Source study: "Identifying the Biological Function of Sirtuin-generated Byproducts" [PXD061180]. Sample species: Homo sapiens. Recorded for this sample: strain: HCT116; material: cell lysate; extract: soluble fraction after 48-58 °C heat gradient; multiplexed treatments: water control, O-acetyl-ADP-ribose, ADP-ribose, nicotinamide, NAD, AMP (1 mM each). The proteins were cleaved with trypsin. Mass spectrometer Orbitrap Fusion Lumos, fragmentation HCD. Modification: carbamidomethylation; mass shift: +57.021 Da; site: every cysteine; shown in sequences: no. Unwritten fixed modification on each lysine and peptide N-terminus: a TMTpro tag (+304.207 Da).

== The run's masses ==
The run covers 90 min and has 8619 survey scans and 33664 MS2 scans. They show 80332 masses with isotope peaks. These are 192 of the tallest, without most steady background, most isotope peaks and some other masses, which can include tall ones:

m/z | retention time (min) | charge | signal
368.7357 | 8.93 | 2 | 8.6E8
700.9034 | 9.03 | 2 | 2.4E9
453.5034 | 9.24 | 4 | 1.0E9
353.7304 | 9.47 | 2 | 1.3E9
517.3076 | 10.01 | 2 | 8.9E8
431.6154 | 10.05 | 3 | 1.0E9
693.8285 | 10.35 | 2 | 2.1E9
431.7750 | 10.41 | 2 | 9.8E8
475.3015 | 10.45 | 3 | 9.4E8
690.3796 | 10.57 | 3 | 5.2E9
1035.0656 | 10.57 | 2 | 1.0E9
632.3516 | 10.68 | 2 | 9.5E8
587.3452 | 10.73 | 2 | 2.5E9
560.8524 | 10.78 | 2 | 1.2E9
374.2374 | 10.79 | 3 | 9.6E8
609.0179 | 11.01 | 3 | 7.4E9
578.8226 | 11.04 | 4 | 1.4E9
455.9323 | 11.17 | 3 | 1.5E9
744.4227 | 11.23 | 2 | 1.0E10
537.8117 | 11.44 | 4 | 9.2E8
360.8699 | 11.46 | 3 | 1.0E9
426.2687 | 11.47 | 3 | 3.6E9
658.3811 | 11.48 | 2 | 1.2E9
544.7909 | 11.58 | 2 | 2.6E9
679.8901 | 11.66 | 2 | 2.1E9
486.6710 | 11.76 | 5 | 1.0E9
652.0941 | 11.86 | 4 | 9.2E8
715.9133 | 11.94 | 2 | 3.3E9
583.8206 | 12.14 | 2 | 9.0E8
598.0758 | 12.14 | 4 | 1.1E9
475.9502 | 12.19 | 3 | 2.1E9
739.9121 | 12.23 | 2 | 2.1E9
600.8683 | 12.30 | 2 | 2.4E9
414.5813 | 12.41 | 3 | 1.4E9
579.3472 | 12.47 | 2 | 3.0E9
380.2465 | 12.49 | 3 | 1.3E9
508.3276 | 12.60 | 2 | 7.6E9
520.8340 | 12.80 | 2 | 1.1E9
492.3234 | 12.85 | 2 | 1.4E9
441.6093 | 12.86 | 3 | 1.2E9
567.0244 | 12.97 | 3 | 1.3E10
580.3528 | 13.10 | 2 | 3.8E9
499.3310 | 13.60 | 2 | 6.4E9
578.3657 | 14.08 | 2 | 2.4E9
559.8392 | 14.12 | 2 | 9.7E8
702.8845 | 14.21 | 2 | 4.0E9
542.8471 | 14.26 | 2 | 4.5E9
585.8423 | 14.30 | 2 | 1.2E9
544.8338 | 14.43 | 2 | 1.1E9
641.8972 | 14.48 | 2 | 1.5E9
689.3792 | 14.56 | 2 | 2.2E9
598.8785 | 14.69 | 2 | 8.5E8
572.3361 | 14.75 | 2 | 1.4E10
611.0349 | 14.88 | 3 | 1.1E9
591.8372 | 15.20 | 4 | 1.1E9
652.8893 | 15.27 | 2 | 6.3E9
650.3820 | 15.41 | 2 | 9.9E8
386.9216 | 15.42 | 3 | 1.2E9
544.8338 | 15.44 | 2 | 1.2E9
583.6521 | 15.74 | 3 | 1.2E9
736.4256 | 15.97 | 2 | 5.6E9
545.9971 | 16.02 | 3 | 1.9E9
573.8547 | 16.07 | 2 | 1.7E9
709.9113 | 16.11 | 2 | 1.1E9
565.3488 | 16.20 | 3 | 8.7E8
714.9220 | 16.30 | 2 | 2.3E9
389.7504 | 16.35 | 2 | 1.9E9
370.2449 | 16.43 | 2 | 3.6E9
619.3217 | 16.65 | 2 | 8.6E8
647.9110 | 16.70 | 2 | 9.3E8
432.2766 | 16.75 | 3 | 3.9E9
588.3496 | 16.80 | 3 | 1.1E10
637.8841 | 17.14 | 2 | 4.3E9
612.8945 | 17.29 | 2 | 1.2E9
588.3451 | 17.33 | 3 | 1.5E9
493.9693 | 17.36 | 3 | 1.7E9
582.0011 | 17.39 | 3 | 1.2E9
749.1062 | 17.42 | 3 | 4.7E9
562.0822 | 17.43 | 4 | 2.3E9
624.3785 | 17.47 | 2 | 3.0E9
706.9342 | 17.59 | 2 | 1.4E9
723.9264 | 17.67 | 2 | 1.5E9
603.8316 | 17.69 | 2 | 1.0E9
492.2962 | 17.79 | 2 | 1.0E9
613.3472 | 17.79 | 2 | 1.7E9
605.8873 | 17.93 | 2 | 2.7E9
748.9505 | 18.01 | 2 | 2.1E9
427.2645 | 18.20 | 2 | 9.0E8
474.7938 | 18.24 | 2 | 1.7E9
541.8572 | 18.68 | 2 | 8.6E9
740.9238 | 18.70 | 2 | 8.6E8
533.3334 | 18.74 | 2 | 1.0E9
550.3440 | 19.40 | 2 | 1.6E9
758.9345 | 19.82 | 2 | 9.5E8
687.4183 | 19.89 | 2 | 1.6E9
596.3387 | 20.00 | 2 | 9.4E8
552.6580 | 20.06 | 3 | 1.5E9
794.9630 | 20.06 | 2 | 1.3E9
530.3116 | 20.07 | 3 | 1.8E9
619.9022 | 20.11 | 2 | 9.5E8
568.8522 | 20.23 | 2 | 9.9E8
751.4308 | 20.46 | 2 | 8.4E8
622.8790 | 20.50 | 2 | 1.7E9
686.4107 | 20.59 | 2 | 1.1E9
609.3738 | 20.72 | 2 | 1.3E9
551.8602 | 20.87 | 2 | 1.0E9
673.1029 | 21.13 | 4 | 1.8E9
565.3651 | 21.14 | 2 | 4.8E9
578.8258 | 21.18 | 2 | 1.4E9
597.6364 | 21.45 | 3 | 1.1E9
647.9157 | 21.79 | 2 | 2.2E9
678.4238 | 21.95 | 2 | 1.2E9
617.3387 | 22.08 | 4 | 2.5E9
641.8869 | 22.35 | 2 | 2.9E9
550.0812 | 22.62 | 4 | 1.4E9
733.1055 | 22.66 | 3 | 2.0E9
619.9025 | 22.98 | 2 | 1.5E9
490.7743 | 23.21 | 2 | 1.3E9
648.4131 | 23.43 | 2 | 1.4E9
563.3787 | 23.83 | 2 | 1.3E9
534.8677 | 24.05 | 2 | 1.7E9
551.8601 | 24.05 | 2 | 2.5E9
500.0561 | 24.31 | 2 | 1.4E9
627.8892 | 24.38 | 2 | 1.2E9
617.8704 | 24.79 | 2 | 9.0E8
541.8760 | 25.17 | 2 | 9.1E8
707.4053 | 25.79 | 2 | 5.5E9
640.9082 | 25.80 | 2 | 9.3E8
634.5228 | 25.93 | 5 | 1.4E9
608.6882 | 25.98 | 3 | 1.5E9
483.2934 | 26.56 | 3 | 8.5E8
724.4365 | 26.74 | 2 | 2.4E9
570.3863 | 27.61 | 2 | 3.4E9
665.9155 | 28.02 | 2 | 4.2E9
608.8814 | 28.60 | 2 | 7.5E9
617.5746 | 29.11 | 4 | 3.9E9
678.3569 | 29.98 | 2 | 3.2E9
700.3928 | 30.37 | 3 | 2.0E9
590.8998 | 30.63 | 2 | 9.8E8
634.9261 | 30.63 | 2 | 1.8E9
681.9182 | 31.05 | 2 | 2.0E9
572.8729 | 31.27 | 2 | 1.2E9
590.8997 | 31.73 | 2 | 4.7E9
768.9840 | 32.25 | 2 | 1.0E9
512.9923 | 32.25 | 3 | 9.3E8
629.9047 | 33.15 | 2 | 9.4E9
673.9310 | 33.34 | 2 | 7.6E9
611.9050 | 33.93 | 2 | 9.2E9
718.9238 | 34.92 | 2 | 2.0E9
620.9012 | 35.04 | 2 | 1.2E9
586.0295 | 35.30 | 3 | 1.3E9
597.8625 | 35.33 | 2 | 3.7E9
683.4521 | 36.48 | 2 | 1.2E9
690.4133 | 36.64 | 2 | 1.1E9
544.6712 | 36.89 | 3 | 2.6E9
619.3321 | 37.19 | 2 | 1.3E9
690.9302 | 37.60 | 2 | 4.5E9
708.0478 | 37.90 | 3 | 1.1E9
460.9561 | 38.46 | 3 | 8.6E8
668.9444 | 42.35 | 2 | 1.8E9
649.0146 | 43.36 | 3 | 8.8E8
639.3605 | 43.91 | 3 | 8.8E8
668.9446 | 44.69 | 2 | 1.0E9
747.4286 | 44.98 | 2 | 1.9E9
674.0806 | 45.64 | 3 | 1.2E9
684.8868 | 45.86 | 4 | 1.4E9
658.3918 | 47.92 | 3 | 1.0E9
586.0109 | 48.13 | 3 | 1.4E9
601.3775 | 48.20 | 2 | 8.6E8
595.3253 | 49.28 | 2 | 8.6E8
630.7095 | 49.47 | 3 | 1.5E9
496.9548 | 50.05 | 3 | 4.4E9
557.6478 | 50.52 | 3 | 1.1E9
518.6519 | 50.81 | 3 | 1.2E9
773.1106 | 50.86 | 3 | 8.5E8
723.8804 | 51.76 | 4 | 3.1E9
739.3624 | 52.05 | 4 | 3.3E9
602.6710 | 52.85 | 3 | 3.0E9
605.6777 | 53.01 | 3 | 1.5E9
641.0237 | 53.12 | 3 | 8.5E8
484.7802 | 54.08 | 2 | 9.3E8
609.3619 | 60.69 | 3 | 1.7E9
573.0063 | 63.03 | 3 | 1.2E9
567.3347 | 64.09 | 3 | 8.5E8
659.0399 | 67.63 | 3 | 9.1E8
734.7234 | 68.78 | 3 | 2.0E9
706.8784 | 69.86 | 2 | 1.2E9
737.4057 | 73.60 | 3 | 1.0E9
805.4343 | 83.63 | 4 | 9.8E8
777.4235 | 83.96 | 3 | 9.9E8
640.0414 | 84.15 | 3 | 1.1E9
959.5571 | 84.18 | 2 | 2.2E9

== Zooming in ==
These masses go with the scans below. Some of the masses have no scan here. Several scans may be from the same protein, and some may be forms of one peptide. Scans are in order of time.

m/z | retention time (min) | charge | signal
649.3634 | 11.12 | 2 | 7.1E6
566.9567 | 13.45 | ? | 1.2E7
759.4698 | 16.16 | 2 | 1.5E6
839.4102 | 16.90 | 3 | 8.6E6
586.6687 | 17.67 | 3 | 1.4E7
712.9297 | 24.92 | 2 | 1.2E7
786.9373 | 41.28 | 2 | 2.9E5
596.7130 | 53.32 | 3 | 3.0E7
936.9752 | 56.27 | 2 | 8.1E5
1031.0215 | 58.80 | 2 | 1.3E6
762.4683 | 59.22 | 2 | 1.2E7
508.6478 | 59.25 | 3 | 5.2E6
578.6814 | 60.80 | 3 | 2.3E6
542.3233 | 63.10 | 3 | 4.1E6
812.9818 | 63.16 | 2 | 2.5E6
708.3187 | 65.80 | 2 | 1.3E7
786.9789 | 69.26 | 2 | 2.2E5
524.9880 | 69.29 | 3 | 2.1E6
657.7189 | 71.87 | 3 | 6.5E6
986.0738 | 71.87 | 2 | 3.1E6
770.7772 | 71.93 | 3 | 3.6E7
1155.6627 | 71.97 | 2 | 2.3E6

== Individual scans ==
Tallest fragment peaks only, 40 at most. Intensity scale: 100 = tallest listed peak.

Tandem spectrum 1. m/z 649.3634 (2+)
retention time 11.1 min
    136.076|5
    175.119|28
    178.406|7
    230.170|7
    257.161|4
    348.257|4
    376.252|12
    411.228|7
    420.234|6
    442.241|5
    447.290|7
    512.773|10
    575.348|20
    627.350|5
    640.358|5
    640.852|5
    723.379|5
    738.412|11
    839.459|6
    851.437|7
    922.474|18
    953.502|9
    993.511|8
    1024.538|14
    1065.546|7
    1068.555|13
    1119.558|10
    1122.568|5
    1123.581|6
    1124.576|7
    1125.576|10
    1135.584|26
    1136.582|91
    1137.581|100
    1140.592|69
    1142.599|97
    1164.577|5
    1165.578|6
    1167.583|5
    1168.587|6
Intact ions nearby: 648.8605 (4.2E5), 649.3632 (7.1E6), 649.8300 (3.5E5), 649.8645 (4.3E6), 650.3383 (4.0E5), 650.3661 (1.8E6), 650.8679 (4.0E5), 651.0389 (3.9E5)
Ion assignments: 175.119 y(1), 723.379 y(6), 851.437 y(7), 922.474 y(8), 376.252 b(1), 447.290 b(2), 575.348 b(3), 738.412 b(4), 839.459 b(5), 953.502 b(6), 1024.538 b(7), 257.161 y(2)-NH3, 442.241 y(4)-NH3, 348.257 a(1), 640.358 precursor-H2O^2, 640.852 precursor-NH3^2, 136.076 immonium Y
Candidates:
* AAQYTNAVR (almost certain, 99%)
Protein: U2 small nuclear ribonucleoprotein A' (SNRPA1, P09661)

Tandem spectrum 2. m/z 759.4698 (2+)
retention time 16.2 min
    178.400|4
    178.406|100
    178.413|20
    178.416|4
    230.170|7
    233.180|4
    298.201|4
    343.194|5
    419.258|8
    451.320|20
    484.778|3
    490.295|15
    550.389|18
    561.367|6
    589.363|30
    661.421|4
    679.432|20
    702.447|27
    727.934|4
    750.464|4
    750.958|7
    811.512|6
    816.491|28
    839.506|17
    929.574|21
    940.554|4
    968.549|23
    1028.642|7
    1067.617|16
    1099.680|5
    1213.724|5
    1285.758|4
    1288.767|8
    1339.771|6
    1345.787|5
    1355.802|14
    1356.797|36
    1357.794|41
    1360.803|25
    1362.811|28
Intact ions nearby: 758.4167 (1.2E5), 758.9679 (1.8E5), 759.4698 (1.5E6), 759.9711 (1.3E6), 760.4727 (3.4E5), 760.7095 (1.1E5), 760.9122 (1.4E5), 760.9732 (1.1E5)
Ion assignments: 451.320 y(1), 550.389 y(2), 679.432 y(3), 816.491 y(4), 929.574 y(5), 1028.642 y(6), 1099.680 y(7), 419.258 b(1), 490.295 b(2), 589.363 b(3), 702.447 b(4), 839.506 b(5), 968.549 b(6), 484.778 b(6)^2, 1067.617 b(7), 661.421 y(3)-H2O, 561.367 a(3), 811.512 a(5), 940.554 a(6), 750.464 precursor-H2O^2, 750.958 precursor-NH3^2
Candidates:
* NAVLHEVK (almost certain, 99%)
Protein: Alpha-ketoglutarate-dependent dioxygenase FTO (FTO, Q9C0B1)

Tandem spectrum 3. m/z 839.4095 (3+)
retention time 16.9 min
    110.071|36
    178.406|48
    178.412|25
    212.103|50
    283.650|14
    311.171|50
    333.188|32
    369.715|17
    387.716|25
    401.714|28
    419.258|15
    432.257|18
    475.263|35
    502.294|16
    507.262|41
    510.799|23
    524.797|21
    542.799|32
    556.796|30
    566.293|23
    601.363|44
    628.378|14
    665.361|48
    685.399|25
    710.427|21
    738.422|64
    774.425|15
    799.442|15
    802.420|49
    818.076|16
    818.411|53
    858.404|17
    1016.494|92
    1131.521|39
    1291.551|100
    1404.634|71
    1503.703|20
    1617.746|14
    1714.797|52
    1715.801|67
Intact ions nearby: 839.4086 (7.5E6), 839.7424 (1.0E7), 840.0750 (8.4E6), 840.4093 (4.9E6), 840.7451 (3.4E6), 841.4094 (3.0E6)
Ion assignments: 333.188 y(3), 432.257 y(4), 628.378 y(6), 685.399 y(7), 799.442 y(8), 1016.494 y(10), 1131.521 y(11), 1291.551 y(12), 1404.634 y(13), 1503.703 y(14), 1617.746 y(15), 1714.797 y(16), 419.258 b(1), 566.293 b(2), 665.361 b(3), 802.420 b(4), 401.714 b(4)^2, 507.262 b(6)^2, 556.796 b(7)^2, 502.294 b(2)-CH4SO, 601.363 b(3)-CH4SO, 738.422 b(4)-CH4SO, 774.425 a(4), 818.076 precursor-CH4SO^3, 212.103 internal PN, 311.171 internal PNV, 110.071 immonium H, 1715.801 y(16) 13C
Candidates:
* NM[+15.9949]VHPNVICDGCNGPVVGTR (almost certain, 99%)
Protein: Sequestosome-1 (SQSTM1, Q13501)

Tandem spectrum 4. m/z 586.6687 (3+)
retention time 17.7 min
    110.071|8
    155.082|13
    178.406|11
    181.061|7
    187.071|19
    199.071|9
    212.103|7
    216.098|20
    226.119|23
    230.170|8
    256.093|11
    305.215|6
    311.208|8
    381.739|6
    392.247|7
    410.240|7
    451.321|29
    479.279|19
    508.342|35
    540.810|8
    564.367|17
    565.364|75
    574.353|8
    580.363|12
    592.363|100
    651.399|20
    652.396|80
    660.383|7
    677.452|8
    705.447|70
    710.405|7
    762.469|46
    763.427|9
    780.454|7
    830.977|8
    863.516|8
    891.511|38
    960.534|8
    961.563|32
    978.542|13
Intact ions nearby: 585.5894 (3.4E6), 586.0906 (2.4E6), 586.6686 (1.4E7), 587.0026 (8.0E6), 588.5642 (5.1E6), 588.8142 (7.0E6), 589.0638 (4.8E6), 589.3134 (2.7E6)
Ion assignments: 451.321 y(1), 508.342 y(2), 565.364 y(3), 652.396 y(4), 780.454 y(5), 392.247 b(1), 479.279 b(2), 592.363 b(3), 705.447 b(4), 762.469 b(5), 891.511 b(6), 978.542 b(7), 763.427 y(5)-NH3, 574.353 b(3)-H2O, 960.534 b(7)-H2O, 564.367 a(3), 677.452 a(4), 863.516 a(6), 187.071 internal GE, 216.098 internal SQ, 305.215 cleaved tag
Candidates:
* SSLIGESQSGGK (almost certain, 99%)
Protein: Protein strawberry notch homolog 1 (SBNO1, A3KN83)

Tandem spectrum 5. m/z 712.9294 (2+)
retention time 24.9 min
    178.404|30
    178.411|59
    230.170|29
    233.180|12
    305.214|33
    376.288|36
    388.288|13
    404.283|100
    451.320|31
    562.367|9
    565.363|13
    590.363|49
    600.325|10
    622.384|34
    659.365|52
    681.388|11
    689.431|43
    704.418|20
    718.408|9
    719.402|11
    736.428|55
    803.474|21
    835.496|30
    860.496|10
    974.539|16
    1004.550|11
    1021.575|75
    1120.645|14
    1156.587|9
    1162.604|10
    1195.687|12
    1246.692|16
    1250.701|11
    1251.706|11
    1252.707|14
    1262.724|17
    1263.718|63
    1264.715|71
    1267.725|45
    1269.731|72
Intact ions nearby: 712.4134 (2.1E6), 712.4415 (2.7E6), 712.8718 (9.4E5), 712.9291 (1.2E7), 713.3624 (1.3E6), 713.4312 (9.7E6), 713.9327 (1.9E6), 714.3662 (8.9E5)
Ion assignments: 451.320 y(1), 565.363 y(2), 622.384 y(3), 736.428 y(4), 835.496 y(5), 1021.575 y(6), 404.283 b(1), 590.363 b(2), 689.431 b(3), 803.474 b(4), 860.496 b(5), 974.539 b(6), 719.402 y(4)-NH3, 1004.550 y(6)-NH3, 376.288 a(1), 562.367 a(2), 704.418 precursor-NH3^2, 305.214 cleaved tag
Candidates:
* VWVNGNK (almost certain, 99%)
Protein: CAP-Gly domain-containing linker protein 1 (CLIP1, P30622)

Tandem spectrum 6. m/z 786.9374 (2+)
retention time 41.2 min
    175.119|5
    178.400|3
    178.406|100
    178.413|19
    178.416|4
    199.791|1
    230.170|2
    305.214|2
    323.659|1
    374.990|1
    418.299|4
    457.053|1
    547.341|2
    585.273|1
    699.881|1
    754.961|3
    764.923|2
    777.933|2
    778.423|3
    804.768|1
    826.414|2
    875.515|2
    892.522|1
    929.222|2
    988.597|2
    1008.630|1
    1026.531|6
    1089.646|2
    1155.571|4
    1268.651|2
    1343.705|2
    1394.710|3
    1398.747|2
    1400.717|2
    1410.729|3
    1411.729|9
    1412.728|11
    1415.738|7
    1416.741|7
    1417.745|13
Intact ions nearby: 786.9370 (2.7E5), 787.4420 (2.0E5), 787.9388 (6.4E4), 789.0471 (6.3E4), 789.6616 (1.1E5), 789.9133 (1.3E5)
Ion assignments: 175.119 y(1), 585.273 y(5), 826.414 y(8), 1026.531 y(10), 1155.571 y(11), 418.299 b(1), 547.341 b(2), 875.515 b(6), 988.597 b(7), 1089.646 b(8), 1398.747 b(11), 699.881 b(11)^2, 777.933 precursor-H2O^2, 778.423 precursor-NH3^2, 305.214 cleaved tag
Candidates:
* LESLGALTHGDR (almost certain, 99%)
Protein: Protein strawberry notch homolog 1 (SBNO1, A3KN83) (or a close relative)

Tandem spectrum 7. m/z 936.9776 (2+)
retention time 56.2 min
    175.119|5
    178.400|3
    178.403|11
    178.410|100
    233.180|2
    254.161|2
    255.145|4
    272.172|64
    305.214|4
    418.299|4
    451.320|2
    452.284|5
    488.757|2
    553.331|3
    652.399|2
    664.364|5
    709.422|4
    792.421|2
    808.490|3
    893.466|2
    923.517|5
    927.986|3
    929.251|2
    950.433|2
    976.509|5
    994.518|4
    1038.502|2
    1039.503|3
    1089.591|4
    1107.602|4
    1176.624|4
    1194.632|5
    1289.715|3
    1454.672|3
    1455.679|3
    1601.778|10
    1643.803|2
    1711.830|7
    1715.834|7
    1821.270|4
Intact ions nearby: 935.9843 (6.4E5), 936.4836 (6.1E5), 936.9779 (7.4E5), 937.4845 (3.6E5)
Ion assignments: 175.119 y(1), 272.172 y(2), 950.433 y(9), 452.284 b(1), 553.331 b(2), 652.399 b(3), 709.422 b(4), 808.490 b(5), 923.517 b(6), 1601.778 b(13), 254.161 y(2)-H2O, 255.145 y(2)-NH3, 305.214 cleaved tag
Candidates:
* FTVGVDFTGSNGDPR (almost certain, 99%)
Protein: Copine-3 (CPNE3, O75131)

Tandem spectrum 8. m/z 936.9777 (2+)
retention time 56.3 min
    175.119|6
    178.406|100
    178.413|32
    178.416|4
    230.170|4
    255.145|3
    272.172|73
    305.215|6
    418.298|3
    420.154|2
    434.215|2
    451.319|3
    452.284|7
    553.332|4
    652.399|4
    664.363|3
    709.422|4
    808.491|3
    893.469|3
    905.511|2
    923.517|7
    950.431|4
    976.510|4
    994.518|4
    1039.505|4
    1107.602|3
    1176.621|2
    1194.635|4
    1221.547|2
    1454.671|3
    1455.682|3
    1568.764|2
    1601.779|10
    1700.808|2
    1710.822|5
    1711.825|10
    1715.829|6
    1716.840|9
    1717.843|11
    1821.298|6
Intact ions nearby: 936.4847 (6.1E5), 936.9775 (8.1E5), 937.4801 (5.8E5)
Same precursor as scan 7 and at about the same time. The peaks in common include scan 7's b(3), b(4), b(5), b(6), b(13), y(1), y(2) and y(9).
Ion assignments: 175.119 y(1), 272.172 y(2), 950.431 y(9), 1221.547 y(12), 452.284 b(1), 553.332 b(2), 652.399 b(3), 709.422 b(4), 808.491 b(5), 923.517 b(6), 1601.779 b(13), 255.145 y(2)-NH3, 905.511 b(6)-H2O, 305.215 cleaved tag
Candidates:
* FTVGVDFTGSNGDPR (almost certain, 99%)
Protein: Copine-3 (CPNE3, O75131)

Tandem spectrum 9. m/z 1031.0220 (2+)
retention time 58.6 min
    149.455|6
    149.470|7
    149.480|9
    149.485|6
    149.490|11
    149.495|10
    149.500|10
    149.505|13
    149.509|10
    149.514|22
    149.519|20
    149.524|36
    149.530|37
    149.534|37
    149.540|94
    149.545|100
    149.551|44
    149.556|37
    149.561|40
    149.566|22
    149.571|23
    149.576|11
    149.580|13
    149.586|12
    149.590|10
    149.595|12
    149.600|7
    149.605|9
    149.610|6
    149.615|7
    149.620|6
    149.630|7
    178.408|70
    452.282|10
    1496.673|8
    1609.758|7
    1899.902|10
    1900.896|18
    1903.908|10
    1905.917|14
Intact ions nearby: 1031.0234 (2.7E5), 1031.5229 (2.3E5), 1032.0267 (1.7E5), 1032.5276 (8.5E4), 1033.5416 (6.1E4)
Ion assignments: 1496.673 y(12), 1609.758 y(13), 452.282 b(1)
Candidates:
* FLNTSGQQWYEVER (about even, 60%)
* something else (about even, 40%)
Protein: Copine-3 (CPNE3, O75131), if the peptide is right

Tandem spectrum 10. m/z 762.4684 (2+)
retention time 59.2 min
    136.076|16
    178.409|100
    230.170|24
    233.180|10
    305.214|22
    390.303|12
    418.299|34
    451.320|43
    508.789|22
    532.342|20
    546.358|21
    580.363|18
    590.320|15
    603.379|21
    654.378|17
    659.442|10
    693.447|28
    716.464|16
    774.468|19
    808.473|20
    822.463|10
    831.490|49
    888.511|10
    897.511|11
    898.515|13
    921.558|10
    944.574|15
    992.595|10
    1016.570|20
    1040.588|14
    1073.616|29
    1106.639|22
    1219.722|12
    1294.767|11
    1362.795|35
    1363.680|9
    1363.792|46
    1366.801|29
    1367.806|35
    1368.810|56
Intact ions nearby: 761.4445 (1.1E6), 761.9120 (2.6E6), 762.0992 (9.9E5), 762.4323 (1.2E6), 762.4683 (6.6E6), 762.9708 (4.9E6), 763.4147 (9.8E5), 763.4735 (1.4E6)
Ion assignments: 451.320 y(1), 580.363 y(2), 693.447 y(3), 808.473 y(4), 921.558 y(5), 992.595 y(6), 1106.639 y(7), 418.299 b(1), 532.342 b(2), 603.379 b(3), 716.464 b(4), 831.490 b(5), 944.574 b(6), 1073.616 b(7), 390.303 a(1), 305.214 cleaved tag
Candidates:
* LNALDLEK (almost certain, 99%)
Protein: Eukaryotic elongation factor 2 kinase (EEF2K, O00418)

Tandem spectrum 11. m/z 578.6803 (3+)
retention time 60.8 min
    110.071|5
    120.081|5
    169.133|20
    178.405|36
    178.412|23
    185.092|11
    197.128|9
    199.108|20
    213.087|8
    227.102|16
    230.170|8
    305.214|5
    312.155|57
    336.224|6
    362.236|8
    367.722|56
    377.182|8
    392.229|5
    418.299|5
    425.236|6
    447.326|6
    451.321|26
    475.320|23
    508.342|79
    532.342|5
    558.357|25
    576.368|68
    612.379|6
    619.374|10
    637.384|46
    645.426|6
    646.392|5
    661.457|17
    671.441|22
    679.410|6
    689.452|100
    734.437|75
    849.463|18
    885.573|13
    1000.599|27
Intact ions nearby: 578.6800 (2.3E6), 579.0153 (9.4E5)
Ion assignments: 451.321 y(1), 508.342 y(2), 637.384 y(3), 734.437 y(4), 367.722 y(4)^2, 849.463 y(5), 425.236 y(5)^2, 362.236 b(1), 475.320 b(2), 576.368 b(3), 689.452 b(4), 885.573 b(6), 1000.599 b(7), 619.374 y(3)-H2O, 558.357 b(3)-H2O, 671.441 b(4)-H2O, 447.326 a(2), 661.457 a(4), 169.133 internal PV-CO, 185.092 internal DP-CO, 197.128 internal PV, 199.108 internal PE-CO, 213.087 internal DP, 227.102 internal PE, 312.155 internal PVD, 305.214 cleaved tag
Candidates:
* GITLPVDPEGK (almost certain, 99%)
Protein: Heterogeneous nuclear ribonucleoprotein F (HNRNPF, P52597)

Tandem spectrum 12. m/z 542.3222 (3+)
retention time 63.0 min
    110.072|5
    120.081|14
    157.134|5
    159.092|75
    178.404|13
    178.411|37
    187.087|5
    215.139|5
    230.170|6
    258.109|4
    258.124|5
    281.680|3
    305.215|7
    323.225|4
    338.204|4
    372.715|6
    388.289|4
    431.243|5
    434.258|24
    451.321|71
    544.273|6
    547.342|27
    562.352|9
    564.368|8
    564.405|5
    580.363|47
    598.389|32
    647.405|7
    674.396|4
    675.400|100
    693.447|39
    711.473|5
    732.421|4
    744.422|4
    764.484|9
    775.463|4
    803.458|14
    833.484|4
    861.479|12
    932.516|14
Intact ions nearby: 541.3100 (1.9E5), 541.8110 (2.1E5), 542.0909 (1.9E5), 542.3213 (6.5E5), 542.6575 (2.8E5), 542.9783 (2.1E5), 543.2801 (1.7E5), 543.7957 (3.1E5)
Ion assignments: 451.321 y(1), 580.363 y(2), 693.447 y(3), 764.484 y(4), 434.258 b(1), 547.342 b(2), 675.400 b(3), 861.479 b(4), 932.516 b(5), 562.352 y(2)-H2O, 281.680 y(2)-H2O^2, 647.405 a(3), 833.484 a(4), 258.124 internal WA, 159.092 immonium W, 305.215 cleaved tag
Candidates:
* ELQWALEK (almost certain, 99%)
Protein: A-kinase anchor protein 9 (AKAP9, Q99996)

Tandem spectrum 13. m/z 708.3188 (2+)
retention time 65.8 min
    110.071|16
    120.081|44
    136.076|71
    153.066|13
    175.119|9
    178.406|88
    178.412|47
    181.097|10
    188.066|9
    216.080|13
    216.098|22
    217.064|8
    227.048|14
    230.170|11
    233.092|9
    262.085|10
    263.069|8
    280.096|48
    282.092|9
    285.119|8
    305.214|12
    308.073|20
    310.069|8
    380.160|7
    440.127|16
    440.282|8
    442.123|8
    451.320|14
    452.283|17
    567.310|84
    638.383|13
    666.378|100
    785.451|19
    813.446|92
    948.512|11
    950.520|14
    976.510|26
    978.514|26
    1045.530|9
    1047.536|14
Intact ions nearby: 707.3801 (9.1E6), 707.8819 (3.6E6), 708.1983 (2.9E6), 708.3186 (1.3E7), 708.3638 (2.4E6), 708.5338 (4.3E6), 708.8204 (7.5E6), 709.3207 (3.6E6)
Ion assignments: 280.096 y(2), 440.127 y(3), 452.283 b(1), 567.310 b(2), 666.378 b(3), 813.446 b(4), 976.510 b(5), 216.098 y(2)-CH4SO, 262.085 y(2)-H2O, 263.069 y(2)-NH3, 638.383 a(3), 785.451 a(4), 948.512 a(5), 308.073 internal CM[+15.9949], 120.081 immonium F, 136.076 immonium Y, 305.214 cleaved tag
Candidates:
* FDVFYCM[+15.9949]N (almost certain, 99%)
Protein: Cysteine--tRNA ligase, cytoplasmic (CARS1, P49589)

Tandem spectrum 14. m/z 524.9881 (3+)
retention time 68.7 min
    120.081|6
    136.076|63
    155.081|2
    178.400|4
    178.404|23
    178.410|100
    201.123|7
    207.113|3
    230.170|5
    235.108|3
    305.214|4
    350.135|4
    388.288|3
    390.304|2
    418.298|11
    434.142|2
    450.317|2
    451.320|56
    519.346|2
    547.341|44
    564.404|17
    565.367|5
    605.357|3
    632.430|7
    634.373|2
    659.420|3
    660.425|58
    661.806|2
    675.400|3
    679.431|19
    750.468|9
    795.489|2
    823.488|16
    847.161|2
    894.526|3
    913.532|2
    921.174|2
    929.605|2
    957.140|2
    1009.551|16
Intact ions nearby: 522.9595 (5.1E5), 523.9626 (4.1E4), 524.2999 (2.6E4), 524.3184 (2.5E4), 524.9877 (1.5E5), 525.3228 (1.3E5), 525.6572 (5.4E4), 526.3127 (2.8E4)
Ion assignments: 451.320 y(1), 564.404 y(2), 679.431 y(3), 750.468 y(4), 913.532 y(5), 418.298 b(1), 547.341 b(2), 660.425 b(3), 823.488 b(4), 894.526 b(5), 1009.551 b(6), 390.304 a(1), 519.346 a(2), 632.430 a(3), 795.489 a(4), 207.113 internal YA-CO, 235.108 internal YA, 350.135 internal YAD, 136.076 immonium Y, 305.214 cleaved tag
Candidates:
* LEIYADLK (almost certain, 99%)
Protein: Protein strawberry notch homolog 1 (SBNO1, A3KN83)

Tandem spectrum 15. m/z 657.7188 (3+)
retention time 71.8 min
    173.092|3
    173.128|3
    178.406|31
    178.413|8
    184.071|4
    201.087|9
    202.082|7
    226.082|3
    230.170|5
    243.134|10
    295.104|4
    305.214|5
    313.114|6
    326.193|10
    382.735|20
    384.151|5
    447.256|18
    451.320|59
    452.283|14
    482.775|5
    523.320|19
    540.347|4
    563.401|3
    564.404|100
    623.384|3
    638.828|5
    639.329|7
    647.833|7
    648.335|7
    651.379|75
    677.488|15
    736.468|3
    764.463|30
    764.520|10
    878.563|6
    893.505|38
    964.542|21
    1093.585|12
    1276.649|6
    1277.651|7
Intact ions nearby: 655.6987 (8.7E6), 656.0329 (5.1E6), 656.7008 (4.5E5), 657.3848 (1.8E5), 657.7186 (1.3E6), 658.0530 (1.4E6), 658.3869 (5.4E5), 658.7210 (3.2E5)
Ion assignments: 451.320 y(1), 564.404 y(2), 677.488 y(3), 764.520 y(4), 878.563 y(5), 452.283 b(1), 523.320 b(2), 651.379 b(3), 764.463 b(4), 893.505 b(5), 964.542 b(6), 1093.585 b(7), 1276.649 b(9)-H2O, 623.384 a(3), 736.468 a(4), 173.092 internal EA-CO, 184.071 internal NS-H2O, 201.087 internal EA, 202.082 internal NS, 243.134 internal LE, 305.214 cleaved tag, 1277.651 b(9)-H2O 13C
Candidates:
* FAQLEAENSILK (almost certain, 99%)
Protein: A-kinase anchor protein 9 (AKAP9, Q99996)

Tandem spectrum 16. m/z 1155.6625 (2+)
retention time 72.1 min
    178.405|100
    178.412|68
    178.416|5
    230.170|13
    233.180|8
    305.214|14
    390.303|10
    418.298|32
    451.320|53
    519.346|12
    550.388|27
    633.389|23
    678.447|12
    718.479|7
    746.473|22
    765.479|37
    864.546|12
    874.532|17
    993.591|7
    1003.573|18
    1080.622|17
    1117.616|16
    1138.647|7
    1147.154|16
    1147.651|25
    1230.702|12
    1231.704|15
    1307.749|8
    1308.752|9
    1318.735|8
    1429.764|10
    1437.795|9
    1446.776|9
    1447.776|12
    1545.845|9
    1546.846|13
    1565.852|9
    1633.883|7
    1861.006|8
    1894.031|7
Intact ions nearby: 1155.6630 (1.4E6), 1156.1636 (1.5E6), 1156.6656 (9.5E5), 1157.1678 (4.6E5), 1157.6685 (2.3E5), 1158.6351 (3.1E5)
Ion assignments: 451.320 y(1), 550.388 y(2), 678.447 y(3), 765.479 y(4), 864.546 y(5), 993.591 y(6), 1080.622 y(7), 1307.749 y(9), 418.298 b(1), 519.346 b(2), 633.389 b(3), 746.473 b(4), 874.532 b(5), 1003.573 b(6), 1117.616 b(7), 1230.702 b(8), 1446.776 b(10), 1545.845 b(11), 1546.846 y(11)-H2O, 390.303 a(1), 718.479 a(4), 1147.154 precursor-NH3^2, 305.214 cleaved tag, 1147.651 precursor-NH3^2 13C, 1231.704 b(8) 13C, 1308.752 y(9) 13C, 1447.776 b(10) 13C
Candidates:
* LTNLQENLSEVSQVK (almost certain, 99%)
Protein: CAP-Gly domain-containing linker protein 1 (CLIP1, P30622)

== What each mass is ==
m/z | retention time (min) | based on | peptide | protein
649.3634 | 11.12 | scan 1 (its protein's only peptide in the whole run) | AAQYTNAVR | SNRPA1 (rests on one peptide)
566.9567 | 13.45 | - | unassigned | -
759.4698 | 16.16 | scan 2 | NAVLHEVK | FTO
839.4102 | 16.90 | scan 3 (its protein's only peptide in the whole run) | NM[+15.9949]VHPNVICDGCNGPVVGTR | SQSTM1 (rests on one peptide)
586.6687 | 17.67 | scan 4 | SSLIGESQSGGK | SBNO1
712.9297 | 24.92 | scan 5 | VWVNGNK | CLIP1
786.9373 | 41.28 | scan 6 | LESLGALTHGDR | SBNO1 (or a close relative)
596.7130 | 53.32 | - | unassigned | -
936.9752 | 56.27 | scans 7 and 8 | FTVGVDFTGSNGDPR | CPNE3
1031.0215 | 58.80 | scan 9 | FLNTSGQQWYEVER (uncertain) | CPNE3, if the peptide is right
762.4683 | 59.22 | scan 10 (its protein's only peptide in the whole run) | LNALDLEK | EEF2K (rests on one peptide)
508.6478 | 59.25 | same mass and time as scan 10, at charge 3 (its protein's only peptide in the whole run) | LNALDLEK | EEF2K (rests on one peptide)
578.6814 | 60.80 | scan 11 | GITLPVDPEGK | HNRNPF
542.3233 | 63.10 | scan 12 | ELQWALEK | AKAP9
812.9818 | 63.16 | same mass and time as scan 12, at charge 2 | ELQWALEK | AKAP9
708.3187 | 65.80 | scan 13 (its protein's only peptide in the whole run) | FDVFYCM[+15.9949]N | CARS1 (rests on one peptide)
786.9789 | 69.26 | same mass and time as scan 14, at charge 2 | LEIYADLK | SBNO1
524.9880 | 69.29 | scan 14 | LEIYADLK | SBNO1
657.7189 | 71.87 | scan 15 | FAQLEAENSILK | AKAP9
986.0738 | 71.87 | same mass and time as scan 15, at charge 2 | FAQLEAENSILK | AKAP9
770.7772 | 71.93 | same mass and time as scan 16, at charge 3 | LTNLQENLSEVSQVK | CLIP1
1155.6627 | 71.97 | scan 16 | LTNLQENLSEVSQVK | CLIP1

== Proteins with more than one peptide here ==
- Scans 4, 6 and 14: 3 peptides of Protein strawberry notch homolog 1 (SBNO1, A3KN83). These scans cover residues 402-413, 1013-1024 and 1244-1251 of its 1393 residues. 1 of the peptides could also come from a close relative.
- Scans 5 and 16: 2 peptides of CAP-Gly domain-containing linker protein 1 (CLIP1, P30622). These scans cover residues 64-70 and 832-846 of its 1438 residues.
- Scans 12 and 15: 2 peptides of A-kinase anchor protein 9 (AKAP9, Q99996). These scans cover residues 770-781 and 3219-3226 of its 3907 residues.